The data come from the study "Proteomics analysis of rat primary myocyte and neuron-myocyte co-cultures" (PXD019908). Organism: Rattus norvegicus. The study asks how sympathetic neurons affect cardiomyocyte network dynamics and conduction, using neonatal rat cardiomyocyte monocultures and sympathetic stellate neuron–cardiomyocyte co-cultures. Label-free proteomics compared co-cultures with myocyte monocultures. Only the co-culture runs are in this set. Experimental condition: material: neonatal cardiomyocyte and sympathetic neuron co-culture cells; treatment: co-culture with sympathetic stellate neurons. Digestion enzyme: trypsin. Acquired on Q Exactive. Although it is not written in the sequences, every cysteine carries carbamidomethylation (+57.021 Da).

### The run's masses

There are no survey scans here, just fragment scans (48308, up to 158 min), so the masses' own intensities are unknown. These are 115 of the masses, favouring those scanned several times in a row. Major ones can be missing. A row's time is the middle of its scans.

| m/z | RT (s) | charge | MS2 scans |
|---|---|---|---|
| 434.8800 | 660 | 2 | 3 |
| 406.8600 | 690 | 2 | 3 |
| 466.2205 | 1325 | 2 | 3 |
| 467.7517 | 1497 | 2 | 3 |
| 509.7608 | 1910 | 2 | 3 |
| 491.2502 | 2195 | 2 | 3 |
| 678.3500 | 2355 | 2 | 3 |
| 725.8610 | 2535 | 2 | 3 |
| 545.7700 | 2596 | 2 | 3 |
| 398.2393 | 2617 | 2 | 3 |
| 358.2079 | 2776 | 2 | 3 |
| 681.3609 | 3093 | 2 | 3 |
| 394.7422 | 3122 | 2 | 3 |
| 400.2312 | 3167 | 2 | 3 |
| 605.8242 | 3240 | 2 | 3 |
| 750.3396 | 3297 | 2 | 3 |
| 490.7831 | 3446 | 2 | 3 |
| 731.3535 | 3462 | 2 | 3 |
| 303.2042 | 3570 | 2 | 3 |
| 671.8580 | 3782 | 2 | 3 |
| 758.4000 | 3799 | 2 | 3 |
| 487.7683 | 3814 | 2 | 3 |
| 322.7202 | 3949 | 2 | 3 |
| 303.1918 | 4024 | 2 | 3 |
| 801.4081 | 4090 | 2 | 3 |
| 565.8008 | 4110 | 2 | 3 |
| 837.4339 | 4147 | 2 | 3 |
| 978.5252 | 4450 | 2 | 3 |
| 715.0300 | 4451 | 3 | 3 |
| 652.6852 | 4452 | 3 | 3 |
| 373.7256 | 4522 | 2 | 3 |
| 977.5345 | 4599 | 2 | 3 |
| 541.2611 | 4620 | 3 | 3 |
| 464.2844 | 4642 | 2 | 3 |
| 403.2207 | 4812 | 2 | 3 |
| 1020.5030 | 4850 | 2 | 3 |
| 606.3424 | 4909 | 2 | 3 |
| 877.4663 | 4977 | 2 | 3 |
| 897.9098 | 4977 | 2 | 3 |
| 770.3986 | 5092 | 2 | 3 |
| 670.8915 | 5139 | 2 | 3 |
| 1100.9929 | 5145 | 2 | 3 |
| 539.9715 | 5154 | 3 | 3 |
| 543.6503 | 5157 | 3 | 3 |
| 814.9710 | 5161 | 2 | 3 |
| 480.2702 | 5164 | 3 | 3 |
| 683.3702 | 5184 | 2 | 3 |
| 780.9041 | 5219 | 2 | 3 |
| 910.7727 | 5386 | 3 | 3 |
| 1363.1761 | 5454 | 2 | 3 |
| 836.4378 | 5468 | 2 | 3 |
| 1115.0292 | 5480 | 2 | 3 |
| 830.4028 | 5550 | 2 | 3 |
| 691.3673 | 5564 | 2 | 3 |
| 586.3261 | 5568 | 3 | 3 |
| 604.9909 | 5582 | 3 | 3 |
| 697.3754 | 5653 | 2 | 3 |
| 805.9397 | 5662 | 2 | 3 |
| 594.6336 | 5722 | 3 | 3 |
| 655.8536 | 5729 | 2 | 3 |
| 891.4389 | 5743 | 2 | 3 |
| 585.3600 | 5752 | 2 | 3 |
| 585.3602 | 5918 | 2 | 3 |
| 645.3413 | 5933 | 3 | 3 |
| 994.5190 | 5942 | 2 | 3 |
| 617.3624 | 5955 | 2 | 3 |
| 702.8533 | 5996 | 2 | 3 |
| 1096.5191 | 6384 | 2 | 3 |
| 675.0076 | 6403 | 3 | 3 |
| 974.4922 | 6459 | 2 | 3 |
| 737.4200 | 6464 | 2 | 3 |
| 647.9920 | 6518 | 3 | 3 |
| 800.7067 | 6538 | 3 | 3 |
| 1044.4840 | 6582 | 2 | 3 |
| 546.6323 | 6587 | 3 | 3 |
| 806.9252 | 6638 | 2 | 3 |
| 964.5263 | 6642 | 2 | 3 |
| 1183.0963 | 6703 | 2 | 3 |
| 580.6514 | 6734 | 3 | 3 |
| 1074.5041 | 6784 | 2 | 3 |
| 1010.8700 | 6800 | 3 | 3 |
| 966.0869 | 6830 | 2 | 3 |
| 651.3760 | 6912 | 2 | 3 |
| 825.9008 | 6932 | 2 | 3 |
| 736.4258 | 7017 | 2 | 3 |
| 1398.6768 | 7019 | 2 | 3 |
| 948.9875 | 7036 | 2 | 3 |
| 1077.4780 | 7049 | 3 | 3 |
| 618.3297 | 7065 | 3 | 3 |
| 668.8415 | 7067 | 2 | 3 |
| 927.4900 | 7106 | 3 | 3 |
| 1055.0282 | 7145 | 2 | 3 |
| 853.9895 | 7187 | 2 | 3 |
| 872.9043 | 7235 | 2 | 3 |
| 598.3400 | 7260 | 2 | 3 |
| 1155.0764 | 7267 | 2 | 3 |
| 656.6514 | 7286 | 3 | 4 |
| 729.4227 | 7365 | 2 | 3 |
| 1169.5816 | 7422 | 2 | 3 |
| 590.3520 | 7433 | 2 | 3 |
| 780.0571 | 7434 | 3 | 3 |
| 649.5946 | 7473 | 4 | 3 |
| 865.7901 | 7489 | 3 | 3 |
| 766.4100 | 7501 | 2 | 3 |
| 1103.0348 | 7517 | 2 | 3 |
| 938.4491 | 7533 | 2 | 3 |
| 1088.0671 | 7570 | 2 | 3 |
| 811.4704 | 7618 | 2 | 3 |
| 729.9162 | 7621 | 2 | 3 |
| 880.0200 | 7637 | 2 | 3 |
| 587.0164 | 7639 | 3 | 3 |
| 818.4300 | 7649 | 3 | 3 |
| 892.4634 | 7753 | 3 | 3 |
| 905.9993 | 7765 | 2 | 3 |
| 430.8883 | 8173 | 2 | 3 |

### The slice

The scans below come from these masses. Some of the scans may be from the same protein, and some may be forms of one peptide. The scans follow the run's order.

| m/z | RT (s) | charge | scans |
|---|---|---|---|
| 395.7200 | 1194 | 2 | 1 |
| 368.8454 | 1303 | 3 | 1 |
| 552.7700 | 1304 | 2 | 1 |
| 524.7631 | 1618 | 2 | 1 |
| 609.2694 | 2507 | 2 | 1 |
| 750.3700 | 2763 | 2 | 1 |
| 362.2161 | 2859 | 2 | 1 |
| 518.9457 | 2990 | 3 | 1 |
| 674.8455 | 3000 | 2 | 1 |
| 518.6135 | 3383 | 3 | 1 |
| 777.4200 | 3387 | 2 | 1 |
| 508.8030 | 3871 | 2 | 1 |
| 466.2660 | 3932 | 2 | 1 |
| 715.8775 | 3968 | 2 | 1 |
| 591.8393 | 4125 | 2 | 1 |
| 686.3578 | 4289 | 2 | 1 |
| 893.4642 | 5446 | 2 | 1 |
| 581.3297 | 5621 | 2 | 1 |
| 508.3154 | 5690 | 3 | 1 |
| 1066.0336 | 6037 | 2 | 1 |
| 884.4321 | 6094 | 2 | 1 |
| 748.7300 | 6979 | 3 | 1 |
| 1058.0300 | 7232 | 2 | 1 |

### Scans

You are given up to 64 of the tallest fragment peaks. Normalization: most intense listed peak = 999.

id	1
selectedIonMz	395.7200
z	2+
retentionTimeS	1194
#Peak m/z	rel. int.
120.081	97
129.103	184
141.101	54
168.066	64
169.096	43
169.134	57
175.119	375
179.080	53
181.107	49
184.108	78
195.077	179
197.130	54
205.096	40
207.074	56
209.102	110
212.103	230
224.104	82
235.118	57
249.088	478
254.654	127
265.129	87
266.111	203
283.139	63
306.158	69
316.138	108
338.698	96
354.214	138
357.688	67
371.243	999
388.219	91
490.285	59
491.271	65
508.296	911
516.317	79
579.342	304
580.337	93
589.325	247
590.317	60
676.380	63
Suggested sequence: NPAHPVR
Chance of being right: 0.99
From: Plectin (Plec, P30427)
Peak labels: y3 = 371.243; y4 = 508.296; y1 = 175.119; y5 = 579.342; b2 = 212.103; b3-NH3 = 266.111; b2-NH3 = 195.077; y3-NH3 = 354.214; y4^2 = 254.654; internal AH = 209.102; y6^2 = 338.698; b3-H2O = 265.129; a2 = 184.108; internal PAH = 306.158; y4-NH3 = 491.271; y6 = 676.380; b3 = 283.139; y4-H2O = 490.285; internal HP = 235.118; internal PV-CO = 169.134; internal PA-CO = 141.101; internal PV = 197.130; internal AH-CO = 181.107; internal PA = 169.096

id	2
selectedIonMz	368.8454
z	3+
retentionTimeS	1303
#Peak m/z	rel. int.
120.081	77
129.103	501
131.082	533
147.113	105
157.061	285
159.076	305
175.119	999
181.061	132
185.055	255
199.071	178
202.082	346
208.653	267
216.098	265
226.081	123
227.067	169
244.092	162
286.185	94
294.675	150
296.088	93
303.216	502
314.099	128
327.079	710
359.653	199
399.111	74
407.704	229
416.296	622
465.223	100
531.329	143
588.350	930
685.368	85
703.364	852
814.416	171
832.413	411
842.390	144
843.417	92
Suggested sequence: ASNEDGDIKR
Chance of being right: 0.99
From: SUMO-activating enzyme subunit 2 (Uba2, B1WC32)
Peak labels: y1 = 175.119; y5 = 588.350; y6 = 703.364; y3 = 416.296; a2 = 131.082; y2 = 303.216; y7 = 832.413; internal SN = 202.082; b2 = 159.076; y3^2 = 208.653; internal NE-CO = 216.098; y7-H2O^2 = 407.704; y7-H2O = 814.416; internal NE = 244.092; y5^2 = 294.675; y4 = 531.329; internal NE-H2O = 226.081; y8-NH3^2 = 465.223; y2-NH3 = 286.185; y6-H2O = 685.368

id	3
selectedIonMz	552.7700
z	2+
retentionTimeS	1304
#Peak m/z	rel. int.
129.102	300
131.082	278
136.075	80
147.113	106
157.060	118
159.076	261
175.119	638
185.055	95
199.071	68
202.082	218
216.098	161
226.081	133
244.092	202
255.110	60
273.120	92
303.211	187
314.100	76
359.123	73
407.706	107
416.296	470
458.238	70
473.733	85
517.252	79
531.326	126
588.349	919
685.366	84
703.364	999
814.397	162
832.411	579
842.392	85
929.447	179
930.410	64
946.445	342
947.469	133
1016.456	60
Same neutral mass as scan 2, at another charge and at about the same time. Shared peaks include that scan's b2, y1, y2, y3, y4, y5, y6 and y7.
Suggested sequence: ASNEDGDIKR
Chance of being right: 0.90
From: SUMO-activating enzyme subunit 2 (Uba2, B1WC32)
Peak labels: y6 = 703.364; y5 = 588.349; y1 = 175.119; y7 = 832.411; y3 = 416.296; y8 = 946.445; a2 = 131.082; b2 = 159.076; internal SN = 202.082; internal NE = 244.092; y2 = 303.211; y8-NH3 = 929.447; y7-H2O = 814.397; internal NE-CO = 216.098; internal NE-H2O = 226.081; y4 = 531.326; y7-H2O^2 = 407.706; b3 = 273.120; y8^2 = 473.733; y6-H2O = 685.366; y9^2 = 517.252; b9 = 930.410; y9-NH3 = 1016.456; b3-H2O = 255.110

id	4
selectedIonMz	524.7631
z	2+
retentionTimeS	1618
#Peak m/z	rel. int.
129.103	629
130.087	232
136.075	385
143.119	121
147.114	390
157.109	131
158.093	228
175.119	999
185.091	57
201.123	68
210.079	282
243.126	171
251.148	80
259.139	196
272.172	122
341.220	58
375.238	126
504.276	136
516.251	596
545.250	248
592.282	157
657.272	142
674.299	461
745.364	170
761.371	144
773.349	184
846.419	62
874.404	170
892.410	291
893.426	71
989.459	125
Suggested sequence: RMQEEVTR
Chance of being right: 0.99
From: Plectin (Plec, P30427)
Peak labels: y1 = 175.119; parent-NH3^2 = 516.251; b5 = 674.299; y7 = 892.410; b4 = 545.250; y1-NH3 = 158.093; y2-NH3 = 259.139; b6 = 773.349; a6 = 745.364; b7 = 874.404; y6 = 761.371; b5-NH3 = 657.272; y4 = 504.276; y1-H2O = 157.109; y3 = 375.238; internal VT = 201.123

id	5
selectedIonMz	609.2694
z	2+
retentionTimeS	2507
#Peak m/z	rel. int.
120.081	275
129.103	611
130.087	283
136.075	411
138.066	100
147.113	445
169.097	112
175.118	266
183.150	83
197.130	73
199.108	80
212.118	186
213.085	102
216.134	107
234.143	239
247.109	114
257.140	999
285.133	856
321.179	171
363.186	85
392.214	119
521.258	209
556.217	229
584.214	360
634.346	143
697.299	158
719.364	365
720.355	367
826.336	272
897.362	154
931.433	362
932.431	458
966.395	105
Suggested sequence: (-17.03)-QYGDHLEASSK
Chance of being right: 0.90
From: Tripartite motif-containing protein 54 (Trim54, Q5XIH6)
Peak labels: y1-H2O = 129.103; y1 = 147.113; imm. Y = 136.075; b5 = 584.214; y1-NH3 = 130.087; b7 = 826.336; y2 = 234.143; a5 = 556.217; y5 = 521.258; y3 = 321.179; b6 = 697.299; b8 = 897.362; y6 = 634.346; y4 = 392.214; a2 = 247.109; y2-H2O = 216.134; b9-H2O = 966.395

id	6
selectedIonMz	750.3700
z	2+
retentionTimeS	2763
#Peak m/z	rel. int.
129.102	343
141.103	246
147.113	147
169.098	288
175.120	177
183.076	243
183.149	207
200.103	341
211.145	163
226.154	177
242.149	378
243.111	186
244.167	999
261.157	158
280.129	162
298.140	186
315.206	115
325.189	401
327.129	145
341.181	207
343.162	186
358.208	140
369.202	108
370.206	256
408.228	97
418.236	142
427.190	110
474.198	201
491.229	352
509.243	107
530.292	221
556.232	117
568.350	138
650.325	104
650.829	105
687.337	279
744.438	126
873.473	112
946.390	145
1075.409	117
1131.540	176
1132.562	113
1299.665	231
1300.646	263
Suggested sequence: AQPAEEETLSQAPK isolated at M+1
Chance of being right: 0.99
From: Rho guanine nucleotide exchange factor 25 (Arhgef25, Q6P720)
Peak labels: y2 = 244.167; y1-H2O = 129.102; b2 = 200.103; b2-NH3 = 183.076; y12 = 1299.665; y5 = 530.292; internal PAE = 298.140; y2-H2O = 226.154; y10 = 1131.540; b3-NH3 = 280.129; y1 = 147.113; y7 = 744.438; y3 = 315.206; y8 = 873.473; y12^2 iso1 = 650.829; y12^2 = 650.325

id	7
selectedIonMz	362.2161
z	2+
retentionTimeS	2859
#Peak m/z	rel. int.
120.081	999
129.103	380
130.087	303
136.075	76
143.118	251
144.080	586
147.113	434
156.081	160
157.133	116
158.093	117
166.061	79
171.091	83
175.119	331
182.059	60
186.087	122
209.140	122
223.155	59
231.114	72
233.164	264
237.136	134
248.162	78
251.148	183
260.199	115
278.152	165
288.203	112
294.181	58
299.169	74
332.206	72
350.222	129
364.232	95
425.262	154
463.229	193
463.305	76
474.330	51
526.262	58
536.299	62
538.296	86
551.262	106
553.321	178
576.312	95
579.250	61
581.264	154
Suggested sequence: LGAGHLR
Chance of being right: 0.90
From: P2Y purinoceptor 12 (P2ry12, Q9EPX4)
Peak labels: y1 = 175.119; a2 = 143.118; y5 = 553.321; y3 = 425.262; y1-NH3 = 158.093; y2 = 288.203; b4 = 299.169

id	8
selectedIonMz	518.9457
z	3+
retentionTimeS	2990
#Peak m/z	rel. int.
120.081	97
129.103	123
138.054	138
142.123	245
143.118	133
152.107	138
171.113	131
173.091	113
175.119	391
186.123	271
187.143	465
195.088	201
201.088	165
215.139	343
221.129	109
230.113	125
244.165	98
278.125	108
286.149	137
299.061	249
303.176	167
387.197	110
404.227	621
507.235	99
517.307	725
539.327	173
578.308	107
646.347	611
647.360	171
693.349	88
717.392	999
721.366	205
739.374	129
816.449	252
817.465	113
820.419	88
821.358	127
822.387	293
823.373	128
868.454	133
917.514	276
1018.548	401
Suggested sequence: LTQGHTTVAELTQR
Chance of being right: 0.99
From: Plectin (Plec, P30427)
Peak labels: y6 = 717.392; y4 = 517.307; y3 = 404.227; y5 = 646.347; a2 = 187.143; y9 = 1018.548; y1 = 175.119; b2 = 215.139; y8 = 917.514; y7 = 816.449; y13^2 = 721.366; internal GH = 195.088; y2 = 303.176; internal AE = 201.088; y2-NH3 = 286.149; internal VA-CO = 143.118; internal VA = 171.113; b7 = 739.374; internal TQ = 230.113; internal AE-CO = 173.091; y3-NH3 = 387.197; y10^2 = 578.308; b8-H2O = 820.419

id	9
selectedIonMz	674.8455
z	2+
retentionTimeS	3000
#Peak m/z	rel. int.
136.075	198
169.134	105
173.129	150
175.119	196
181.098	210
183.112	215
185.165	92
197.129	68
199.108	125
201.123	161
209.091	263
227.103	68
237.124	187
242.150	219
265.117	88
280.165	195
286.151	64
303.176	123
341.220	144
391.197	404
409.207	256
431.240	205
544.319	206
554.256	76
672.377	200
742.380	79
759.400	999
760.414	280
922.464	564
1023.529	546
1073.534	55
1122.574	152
Suggested sequence: EPVTYSQLQQR
Chance of being right: 0.99
From: Plectin (Plec, P30427)
Peak labels: y6 = 759.400; y7 = 922.464; y8 = 1023.529; b2-H2O = 209.091; b4-H2O = 409.207; internal QL = 242.150; internal VT-H2O = 183.112; y4 = 544.319; y3 = 431.240; y5 = 672.377; imm. Y = 136.075; y1 = 175.119; internal TY-CO = 237.124; internal VT = 201.123; y9 = 1122.574; internal VT-CO = 173.129; a2 = 199.108; y2 = 303.176; internal PV-CO = 169.134; internal TY = 265.117; y6-NH3 = 742.380; internal PV = 197.129; b2 = 227.103; y2-NH3 = 286.151

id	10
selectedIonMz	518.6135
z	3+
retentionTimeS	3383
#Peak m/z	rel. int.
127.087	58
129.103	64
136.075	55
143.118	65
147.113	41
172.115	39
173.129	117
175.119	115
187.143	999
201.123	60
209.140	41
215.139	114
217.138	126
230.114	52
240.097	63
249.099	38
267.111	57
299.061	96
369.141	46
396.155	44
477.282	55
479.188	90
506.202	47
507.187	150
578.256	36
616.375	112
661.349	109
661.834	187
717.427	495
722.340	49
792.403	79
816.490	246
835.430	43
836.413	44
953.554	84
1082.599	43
Suggested sequence: TLQEEHVTVTQLR
Chance of being right: 0.99
From: Plectin (Plec, P30427)
Peak labels: a2 = 187.143; y6 = 717.427; y7 = 816.490; y11-NH3^2 = 661.834; internal VT-CO = 173.129; y1 = 175.119; b2 = 215.139; y5 = 616.375; y11-H2O^2 = 661.349; y8 = 953.554; internal VT = 201.123; internal EH = 267.111; y8^2 = 477.282; internal TQ = 230.114; internal EEH = 396.155; y9 = 1082.599; internal EH-H2O = 249.099

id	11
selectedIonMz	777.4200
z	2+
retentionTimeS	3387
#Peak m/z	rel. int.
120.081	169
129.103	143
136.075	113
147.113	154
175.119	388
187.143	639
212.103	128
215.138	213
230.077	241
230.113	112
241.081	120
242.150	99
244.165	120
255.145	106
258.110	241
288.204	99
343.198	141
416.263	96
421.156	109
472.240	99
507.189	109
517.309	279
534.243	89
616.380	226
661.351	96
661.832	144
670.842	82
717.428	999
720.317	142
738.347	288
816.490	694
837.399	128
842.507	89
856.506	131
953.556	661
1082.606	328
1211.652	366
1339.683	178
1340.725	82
The same neutral mass as scan 10, at another charge and at about the same time. Recurring here: scan 10's b2, y1, y5, y6, y7, y8 and y9.
Suggested sequence: TLQEEHVTVTQLR
Chance of being right: 0.99
From: Plectin (Plec, P30427)
Peak labels: y6 = 717.428; y7 = 816.490; y8 = 953.556; a2 = 187.143; y1 = 175.119; y10 = 1211.652; y9 = 1082.606; b6 = 738.347; y4 = 517.309; internal QE = 258.110; y5 = 616.380; b2 = 215.138; y11 = 1339.683; y11-NH3^2 = 661.832; b6-H2O = 720.317; b3 = 343.198; b7 = 837.399; internal TQ-H2O = 212.103; internal TQ = 230.113; internal LQ = 242.150; b4 = 472.240; y2 = 288.204; y3 = 416.263; y11-H2O^2 = 661.351

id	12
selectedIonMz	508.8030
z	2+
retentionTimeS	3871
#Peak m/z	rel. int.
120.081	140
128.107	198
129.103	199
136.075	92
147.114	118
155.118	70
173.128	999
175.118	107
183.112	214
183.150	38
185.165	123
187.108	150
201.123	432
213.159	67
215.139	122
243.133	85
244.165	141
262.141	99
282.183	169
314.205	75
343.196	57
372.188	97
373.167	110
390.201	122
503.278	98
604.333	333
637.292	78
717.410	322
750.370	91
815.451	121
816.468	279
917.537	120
Suggested sequence: VTVLTLQDK
Chance of being right: 0.99
From: SUMO-activating enzyme subunit 2 (Uba2, B1WC32)
Peak labels: a2 = 173.128; b2 = 201.123; y5 = 604.333; y6 = 717.410; y7 = 816.468; b2-H2O = 183.112; y1-H2O = 129.103; b3-H2O = 282.183; internal VL-CO = 185.165; internal LT = 215.139; y3 = 390.201; y8 = 917.537; y1 = 147.114; y3-NH3 = 373.167; y2 = 262.141; y4 = 503.278; y3-H2O = 372.188; internal VL = 213.159; internal TLQ = 343.196

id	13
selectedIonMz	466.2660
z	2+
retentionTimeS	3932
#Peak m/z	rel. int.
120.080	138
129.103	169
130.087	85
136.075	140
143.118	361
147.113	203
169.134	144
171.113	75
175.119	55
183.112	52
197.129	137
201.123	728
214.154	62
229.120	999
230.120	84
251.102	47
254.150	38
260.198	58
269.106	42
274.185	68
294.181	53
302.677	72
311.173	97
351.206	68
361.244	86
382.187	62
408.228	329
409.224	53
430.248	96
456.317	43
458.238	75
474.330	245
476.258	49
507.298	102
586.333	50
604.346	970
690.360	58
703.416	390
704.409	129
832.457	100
Suggested sequence: VEVPVGGFK
Chance of being right: 0.99
From: Plectin (Plec, P30427)
Peak labels: b2 = 229.120; y6 = 604.346; a2 = 201.123; y7 = 703.416; y4 = 408.228; y1 = 147.113; y1-H2O = 129.103; internal VP-CO = 169.134; imm. F = 120.080; internal VP = 197.129; y5 = 507.298; y8 = 832.457; internal PVGG = 311.173; y1-NH3 = 130.087; internal PVGGF = 458.238; y6^2 = 302.677; y3 = 351.206; y2 = 294.181; y5^2 = 254.150

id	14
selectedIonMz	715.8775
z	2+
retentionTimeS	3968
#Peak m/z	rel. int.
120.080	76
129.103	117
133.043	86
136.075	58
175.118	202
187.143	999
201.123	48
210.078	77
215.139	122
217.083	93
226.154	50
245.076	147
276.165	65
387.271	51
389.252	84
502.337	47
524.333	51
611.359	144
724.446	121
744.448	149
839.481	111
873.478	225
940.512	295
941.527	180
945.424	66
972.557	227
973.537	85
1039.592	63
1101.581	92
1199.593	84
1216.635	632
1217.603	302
Suggested sequence: not identified
Several fragments fit a peptide of similar m/z: KPTDGASSSNCVTDISHLVR, charge 3, m/z 715.35; its peaks: y1 = 175.118; b2 = 226.154; y3 = 387.271; y4 = 524.333; y5 = 611.359; y6 = 724.446; b10 = 945.424; y9 = 1039.592

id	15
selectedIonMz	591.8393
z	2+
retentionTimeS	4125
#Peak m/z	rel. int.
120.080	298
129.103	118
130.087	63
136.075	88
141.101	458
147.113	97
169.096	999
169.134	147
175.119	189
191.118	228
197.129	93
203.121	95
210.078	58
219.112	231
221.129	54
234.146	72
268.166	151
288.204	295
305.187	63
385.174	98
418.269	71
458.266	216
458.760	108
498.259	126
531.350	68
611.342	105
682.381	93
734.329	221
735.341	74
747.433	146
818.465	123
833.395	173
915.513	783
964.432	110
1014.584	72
Suggested sequence: APVPASELLASK
Chance of being right: 0.99
From: Plectin (Plec, P30427)
Peak labels: b2 = 169.096; y9 = 915.513; a2 = 141.101; y9^2 = 458.266; b3 = 268.166; internal PV-CO = 169.134; y7 = 747.433; internal PASEL = 498.259; y8 = 818.465; y1-H2O = 129.103; internal PASELL = 611.342; internal PASE = 385.174; y1 = 147.113; internal PV = 197.129; y10 = 1014.584; y2 = 234.146; y4 = 418.269; y5 = 531.350; y1-NH3 = 130.087; y3 = 305.187

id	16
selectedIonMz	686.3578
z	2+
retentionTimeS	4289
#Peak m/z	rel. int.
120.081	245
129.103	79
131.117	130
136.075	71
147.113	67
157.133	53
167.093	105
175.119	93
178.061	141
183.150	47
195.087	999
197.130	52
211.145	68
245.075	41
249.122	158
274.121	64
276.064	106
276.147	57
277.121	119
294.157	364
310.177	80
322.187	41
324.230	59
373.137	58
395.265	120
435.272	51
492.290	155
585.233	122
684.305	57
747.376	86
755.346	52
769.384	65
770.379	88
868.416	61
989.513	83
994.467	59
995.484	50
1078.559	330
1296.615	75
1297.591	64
Suggested sequence: GHVPLLAVCDYK
Chance of being right: 0.99
From: Plectin (Plec, P30427)
Peak labels: b2 = 195.087; b3 = 294.157; y9 = 1078.559; y4 = 585.233; internal PLLA = 395.265; internal CD = 276.064; a2 = 167.093; y2 = 310.177; y1-H2O = 129.103; imm. Y = 136.075; internal PL = 211.145; y1 = 147.113; y7 = 868.416; internal PLL = 324.230; b3-H2O = 276.147; y5 = 684.305; internal VP = 197.130; y6 = 755.346; internal PL-CO = 183.150

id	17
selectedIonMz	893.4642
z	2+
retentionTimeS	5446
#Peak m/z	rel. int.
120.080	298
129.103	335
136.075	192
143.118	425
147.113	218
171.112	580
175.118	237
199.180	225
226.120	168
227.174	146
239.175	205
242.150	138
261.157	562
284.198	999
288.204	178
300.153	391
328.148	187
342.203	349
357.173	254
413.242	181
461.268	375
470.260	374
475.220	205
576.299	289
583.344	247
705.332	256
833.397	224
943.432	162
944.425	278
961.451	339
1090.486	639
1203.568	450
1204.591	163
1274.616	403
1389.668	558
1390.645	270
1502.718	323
Suggested sequence: GIILDALEQQEDSINK
Chance of being right: 0.99
From: PRA1 family protein 3 (Arl6ip5, Q9ES40)
Peak labels: b3 = 284.198; y9 = 1090.486; b2 = 171.112; y2 = 261.157; y12 = 1389.668; y10 = 1203.568; a2 = 143.118; y11 = 1274.616; internal LDA = 300.153; y4 = 461.268; internal ILD = 342.203; y8 = 961.451; y1-H2O = 129.103; y13 = 1502.718; y5 = 576.299; y8-NH3 = 944.425; y6 = 705.332; b6 = 583.344; internal II-CO = 199.180; y7 = 833.397; y1 = 147.113; y8-H2O = 943.432; internal II = 227.174

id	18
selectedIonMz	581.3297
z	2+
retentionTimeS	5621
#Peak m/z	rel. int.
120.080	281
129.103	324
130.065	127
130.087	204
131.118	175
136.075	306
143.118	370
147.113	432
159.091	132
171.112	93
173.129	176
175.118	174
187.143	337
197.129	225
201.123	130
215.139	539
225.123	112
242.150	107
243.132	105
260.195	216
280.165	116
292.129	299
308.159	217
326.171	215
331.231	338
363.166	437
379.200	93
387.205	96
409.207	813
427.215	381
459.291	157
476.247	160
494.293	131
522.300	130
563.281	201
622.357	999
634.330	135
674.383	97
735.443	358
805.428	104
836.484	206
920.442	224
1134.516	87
Suggested sequence: (-17.03)-QTLTIYQALK
Chance of being right: 0.98
From: Plectin (Plec, P30427)
Peak labels: y5 = 622.357; b4-H2O = 409.207; internal TL = 215.139; internal YQA = 363.166; y1 = 147.113; b4 = 427.215; y6 = 735.443; y3 = 331.231; internal TL-CO = 187.143; y1-H2O = 129.103; imm. Y = 136.075; internal YQ = 292.129; internal TL-H2O = 197.129; b3-H2O = 308.159; y2 = 260.195; b3 = 326.171; y7 = 836.484; y1-NH3 = 130.087; internal IYQA = 476.247; y4 = 459.291; b5-H2O = 522.300

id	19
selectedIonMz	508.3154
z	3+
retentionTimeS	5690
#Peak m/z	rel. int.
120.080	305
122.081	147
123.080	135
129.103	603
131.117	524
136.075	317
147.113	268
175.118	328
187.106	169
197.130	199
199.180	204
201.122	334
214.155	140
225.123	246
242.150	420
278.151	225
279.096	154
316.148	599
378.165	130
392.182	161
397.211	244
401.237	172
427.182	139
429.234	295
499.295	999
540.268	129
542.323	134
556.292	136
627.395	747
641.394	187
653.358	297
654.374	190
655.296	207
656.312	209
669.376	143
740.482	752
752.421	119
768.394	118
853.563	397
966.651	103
Suggested sequence: LQLSDLLIKPVQR
Chance of being right: 0.99
From: Rho guanine nucleotide exchange factor 25 (Arhgef25, Q6P720)
Peak labels: y4 = 499.295; y6 = 740.482; y5 = 627.395; internal LSD = 316.148; b2 = 242.150; y7 = 853.563; internal LS = 201.122; y1 = 175.118; b6-NH3 = 653.358; internal LSDL = 429.234; b2-NH3 = 225.123; internal PV = 197.130; y11^2 = 641.394; a2 = 214.155; b5-NH3 = 540.268; y8 = 966.651

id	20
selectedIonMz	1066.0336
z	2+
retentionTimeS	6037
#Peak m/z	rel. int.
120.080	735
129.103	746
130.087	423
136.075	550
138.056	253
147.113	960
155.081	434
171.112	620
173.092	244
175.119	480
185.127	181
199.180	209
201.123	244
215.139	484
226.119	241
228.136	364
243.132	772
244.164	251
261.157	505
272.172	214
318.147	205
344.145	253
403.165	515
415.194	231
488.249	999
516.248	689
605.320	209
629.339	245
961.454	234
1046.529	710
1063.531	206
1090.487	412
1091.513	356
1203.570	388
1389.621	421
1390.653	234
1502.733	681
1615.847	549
Against scan 17, this peptide measures about 345.14 Da heavier. The peaks in common include that scan's y1, y2, y8, y9, y10 and y13. Moved by the same mass: scan 17's b2 to 516.248 (b5 here), b3 to 629.339 (b6 here).
Suggested sequence: TPM(+15.99)GIILDALEQQEDSINK
Chance of being right: 0.90
From: PRA1 family protein 3 (Arl6ip5, Q9ES40)
Peak labels: y1 = 147.113; y1-H2O = 129.103; b5 = 516.248; y13 = 1502.733; a2 = 171.112; y14 = 1615.847; b4 = 403.165; y2 = 261.157; y1-NH3 = 130.087; y9 = 1090.487; y10 = 1203.570; b6 = 629.339; y8 = 961.454; a3 = 318.147

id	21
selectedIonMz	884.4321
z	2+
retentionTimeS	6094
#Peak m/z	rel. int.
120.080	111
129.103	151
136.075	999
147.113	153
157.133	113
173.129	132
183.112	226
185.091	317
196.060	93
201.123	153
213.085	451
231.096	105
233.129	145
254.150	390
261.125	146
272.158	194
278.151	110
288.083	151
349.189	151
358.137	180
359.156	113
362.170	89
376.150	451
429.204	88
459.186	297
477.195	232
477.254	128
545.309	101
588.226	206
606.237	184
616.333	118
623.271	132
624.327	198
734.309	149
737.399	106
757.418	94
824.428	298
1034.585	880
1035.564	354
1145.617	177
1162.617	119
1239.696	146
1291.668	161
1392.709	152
Suggested sequence: DPYTEQPISLFQAMK
Chance of being right: 0.99
From: Plectin (Plec, P30427)
Peak labels: imm. Y = 136.075; y9 = 1034.585; b3 = 376.150; b2 = 213.085; a2 = 185.091; y7 = 824.428; b4-H2O = 459.186; b4 = 477.195; internal IS-H2O = 183.112; b5-H2O = 588.226; y5 = 624.327; b5 = 606.237; b3-H2O = 358.137; y10-NH3 = 1145.617; y11 = 1291.668; y1 = 147.113; internal IS = 201.123; y12 = 1392.709; y1-H2O = 129.103; y3 = 349.189; b6 = 734.309; y2-NH3 = 261.125; internal IS-CO = 173.129; y4 = 477.254; y10 = 1162.617; internal TEQ = 359.156; imm. F = 120.080; y2 = 278.151; y6 = 737.399; internal TE = 231.096; internal PYT = 362.170

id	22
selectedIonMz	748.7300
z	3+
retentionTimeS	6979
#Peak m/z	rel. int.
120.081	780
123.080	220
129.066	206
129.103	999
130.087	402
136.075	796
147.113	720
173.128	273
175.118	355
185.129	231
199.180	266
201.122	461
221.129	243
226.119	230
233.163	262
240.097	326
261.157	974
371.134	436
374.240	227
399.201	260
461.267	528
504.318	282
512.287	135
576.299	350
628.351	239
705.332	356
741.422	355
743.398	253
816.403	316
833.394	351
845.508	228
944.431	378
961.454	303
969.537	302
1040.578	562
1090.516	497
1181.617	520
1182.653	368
Suggested sequence: KTPMGIILDALEQQEDSINK isolated at M+1
Chance of being right: 0.99
From: PRA1 family protein 3 (Arl6ip5, Q9ES40)
Peak labels: y1-H2O = 129.103; y2 = 261.157; y1 = 147.113; b10 = 1040.578; y4 = 461.267; y9 = 1090.516; internal SI = 201.122; y1-NH3 = 130.087; y8-NH3 = 944.431; y6 = 705.332; b7 = 741.422; y7 = 833.394; y5 = 576.299; y8 = 961.454; b9 = 969.537; internal SI-CO = 173.128; b6 = 628.351; internal AL = 185.129; y3 = 374.240; b10-NH3^2 = 512.287

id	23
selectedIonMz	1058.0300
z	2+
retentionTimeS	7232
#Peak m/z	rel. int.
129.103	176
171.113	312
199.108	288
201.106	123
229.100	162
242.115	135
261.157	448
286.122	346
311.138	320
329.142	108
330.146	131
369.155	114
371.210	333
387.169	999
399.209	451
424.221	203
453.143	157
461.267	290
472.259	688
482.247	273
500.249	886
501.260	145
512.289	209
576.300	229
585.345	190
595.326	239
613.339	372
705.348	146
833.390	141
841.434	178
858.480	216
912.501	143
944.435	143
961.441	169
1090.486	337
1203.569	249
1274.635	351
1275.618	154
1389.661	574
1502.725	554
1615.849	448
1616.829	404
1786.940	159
Against scan 20, this peptide measures about 16.01 Da lighter. Shared peaks include that scan's y2, y8, y9, y10, y13 and y14. Shifted by that mass: that scan's b4 to 387.169, b5 to 500.249, b6 to 613.339.
Suggested sequence: TPMGIILDALEQQEDSINK
Chance of being right: 0.99
From: PRA1 family protein 3 (Arl6ip5, Q9ES40)
Peak labels: b4 = 387.169; b5 = 500.249; a5 = 472.259; y12 = 1389.661; y13 = 1502.725; y14 = 1615.849; y2 = 261.157; b6 = 613.339; y11 = 1274.635; internal PMG = 286.122; y9 = 1090.486; a2 = 171.113; y4 = 461.267; b2 = 199.108; b5-H2O = 482.247; y10 = 1203.569; b6-H2O = 595.326; y5 = 576.300; internal PMGII = 512.289; a6 = 585.345; b8 = 841.434; y1-H2O = 129.103; y8 = 961.441; internal PM = 229.100; y6 = 705.348; y8-NH3 = 944.435; b9 = 912.501; y7 = 833.390; b3 = 330.146; internal PM-CO = 201.106; b4-H2O = 369.155

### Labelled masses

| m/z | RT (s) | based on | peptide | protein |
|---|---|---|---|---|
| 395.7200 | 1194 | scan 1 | NPAHPVR | Plec |
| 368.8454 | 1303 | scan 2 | ASNEDGDIKR | Uba2 |
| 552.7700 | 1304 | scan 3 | ASNEDGDIKR | Uba2 |
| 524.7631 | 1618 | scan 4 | RMQEEVTR | Plec |
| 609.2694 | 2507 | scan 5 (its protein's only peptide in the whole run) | (-17.03)-QYGDHLEASSK | Trim54 (rests on one peptide) |
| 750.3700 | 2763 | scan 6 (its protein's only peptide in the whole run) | AQPAEEETLSQAPK isolated at M+1 | Arhgef25 (rests on one peptide) |
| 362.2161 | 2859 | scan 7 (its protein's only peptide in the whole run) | LGAGHLR | P2ry12 (rests on one peptide) |
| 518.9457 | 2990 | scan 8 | LTQGHTTVAELTQR | Plec |
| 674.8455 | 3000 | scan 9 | EPVTYSQLQQR | Plec |
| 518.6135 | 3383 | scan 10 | TLQEEHVTVTQLR | Plec |
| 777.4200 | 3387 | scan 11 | TLQEEHVTVTQLR | Plec |
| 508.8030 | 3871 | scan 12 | VTVLTLQDK | Uba2 |
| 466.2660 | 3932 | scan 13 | VEVPVGGFK | Plec |
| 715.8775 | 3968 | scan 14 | unknown | - |
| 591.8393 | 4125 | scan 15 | APVPASELLASK | Plec |
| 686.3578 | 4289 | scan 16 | GHVPLLAVCDYK | Plec |
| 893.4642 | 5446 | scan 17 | GIILDALEQQEDSINK | Arl6ip5 |
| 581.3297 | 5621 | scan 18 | (-17.03)-QTLTIYQALK | Plec |
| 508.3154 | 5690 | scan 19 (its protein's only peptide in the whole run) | LQLSDLLIKPVQR | Arhgef25 (rests on one peptide) |
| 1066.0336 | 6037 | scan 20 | TPM(+15.99)GIILDALEQQEDSINK | Arl6ip5 |
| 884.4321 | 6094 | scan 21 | DPYTEQPISLFQAMK | Plec |
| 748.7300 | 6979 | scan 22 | KTPMGIILDALEQQEDSINK isolated at M+1 | Arl6ip5 |
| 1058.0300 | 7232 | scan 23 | TPMGIILDALEQQEDSINK | Arl6ip5 |

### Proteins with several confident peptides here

- Scans 1, 4, 8, 9, 10, 11, 13, 15, 16, 18 and 21: 10 peptides of Plectin (Plec, P30427). These scans cover residues 938-956, 1536-1543, 1735-1747, 2812-2825, 3328-3338, 3379-3387, 3450-3461, 3842-3851 and 3913-3927 of its 4687 residues.
- Scans 2, 3 and 12: 2 peptides of SUMO-activating enzyme subunit 2 (Uba2, B1WC32). These scans cover residues 228-237 and 458-466 of its 639 residues.
- Scans 6 and 19: 2 peptides of Rho guanine nucleotide exchange factor 25 (Arhgef25, Q6P720). These scans cover residues 174-187 and 321-333 of its 579 residues.
- Scans 17, 20, 22 and 23: 3 peptides of PRA1 family protein 3 (Arl6ip5, Q9ES40). These scans cover residues 159-178 of its 188 residues.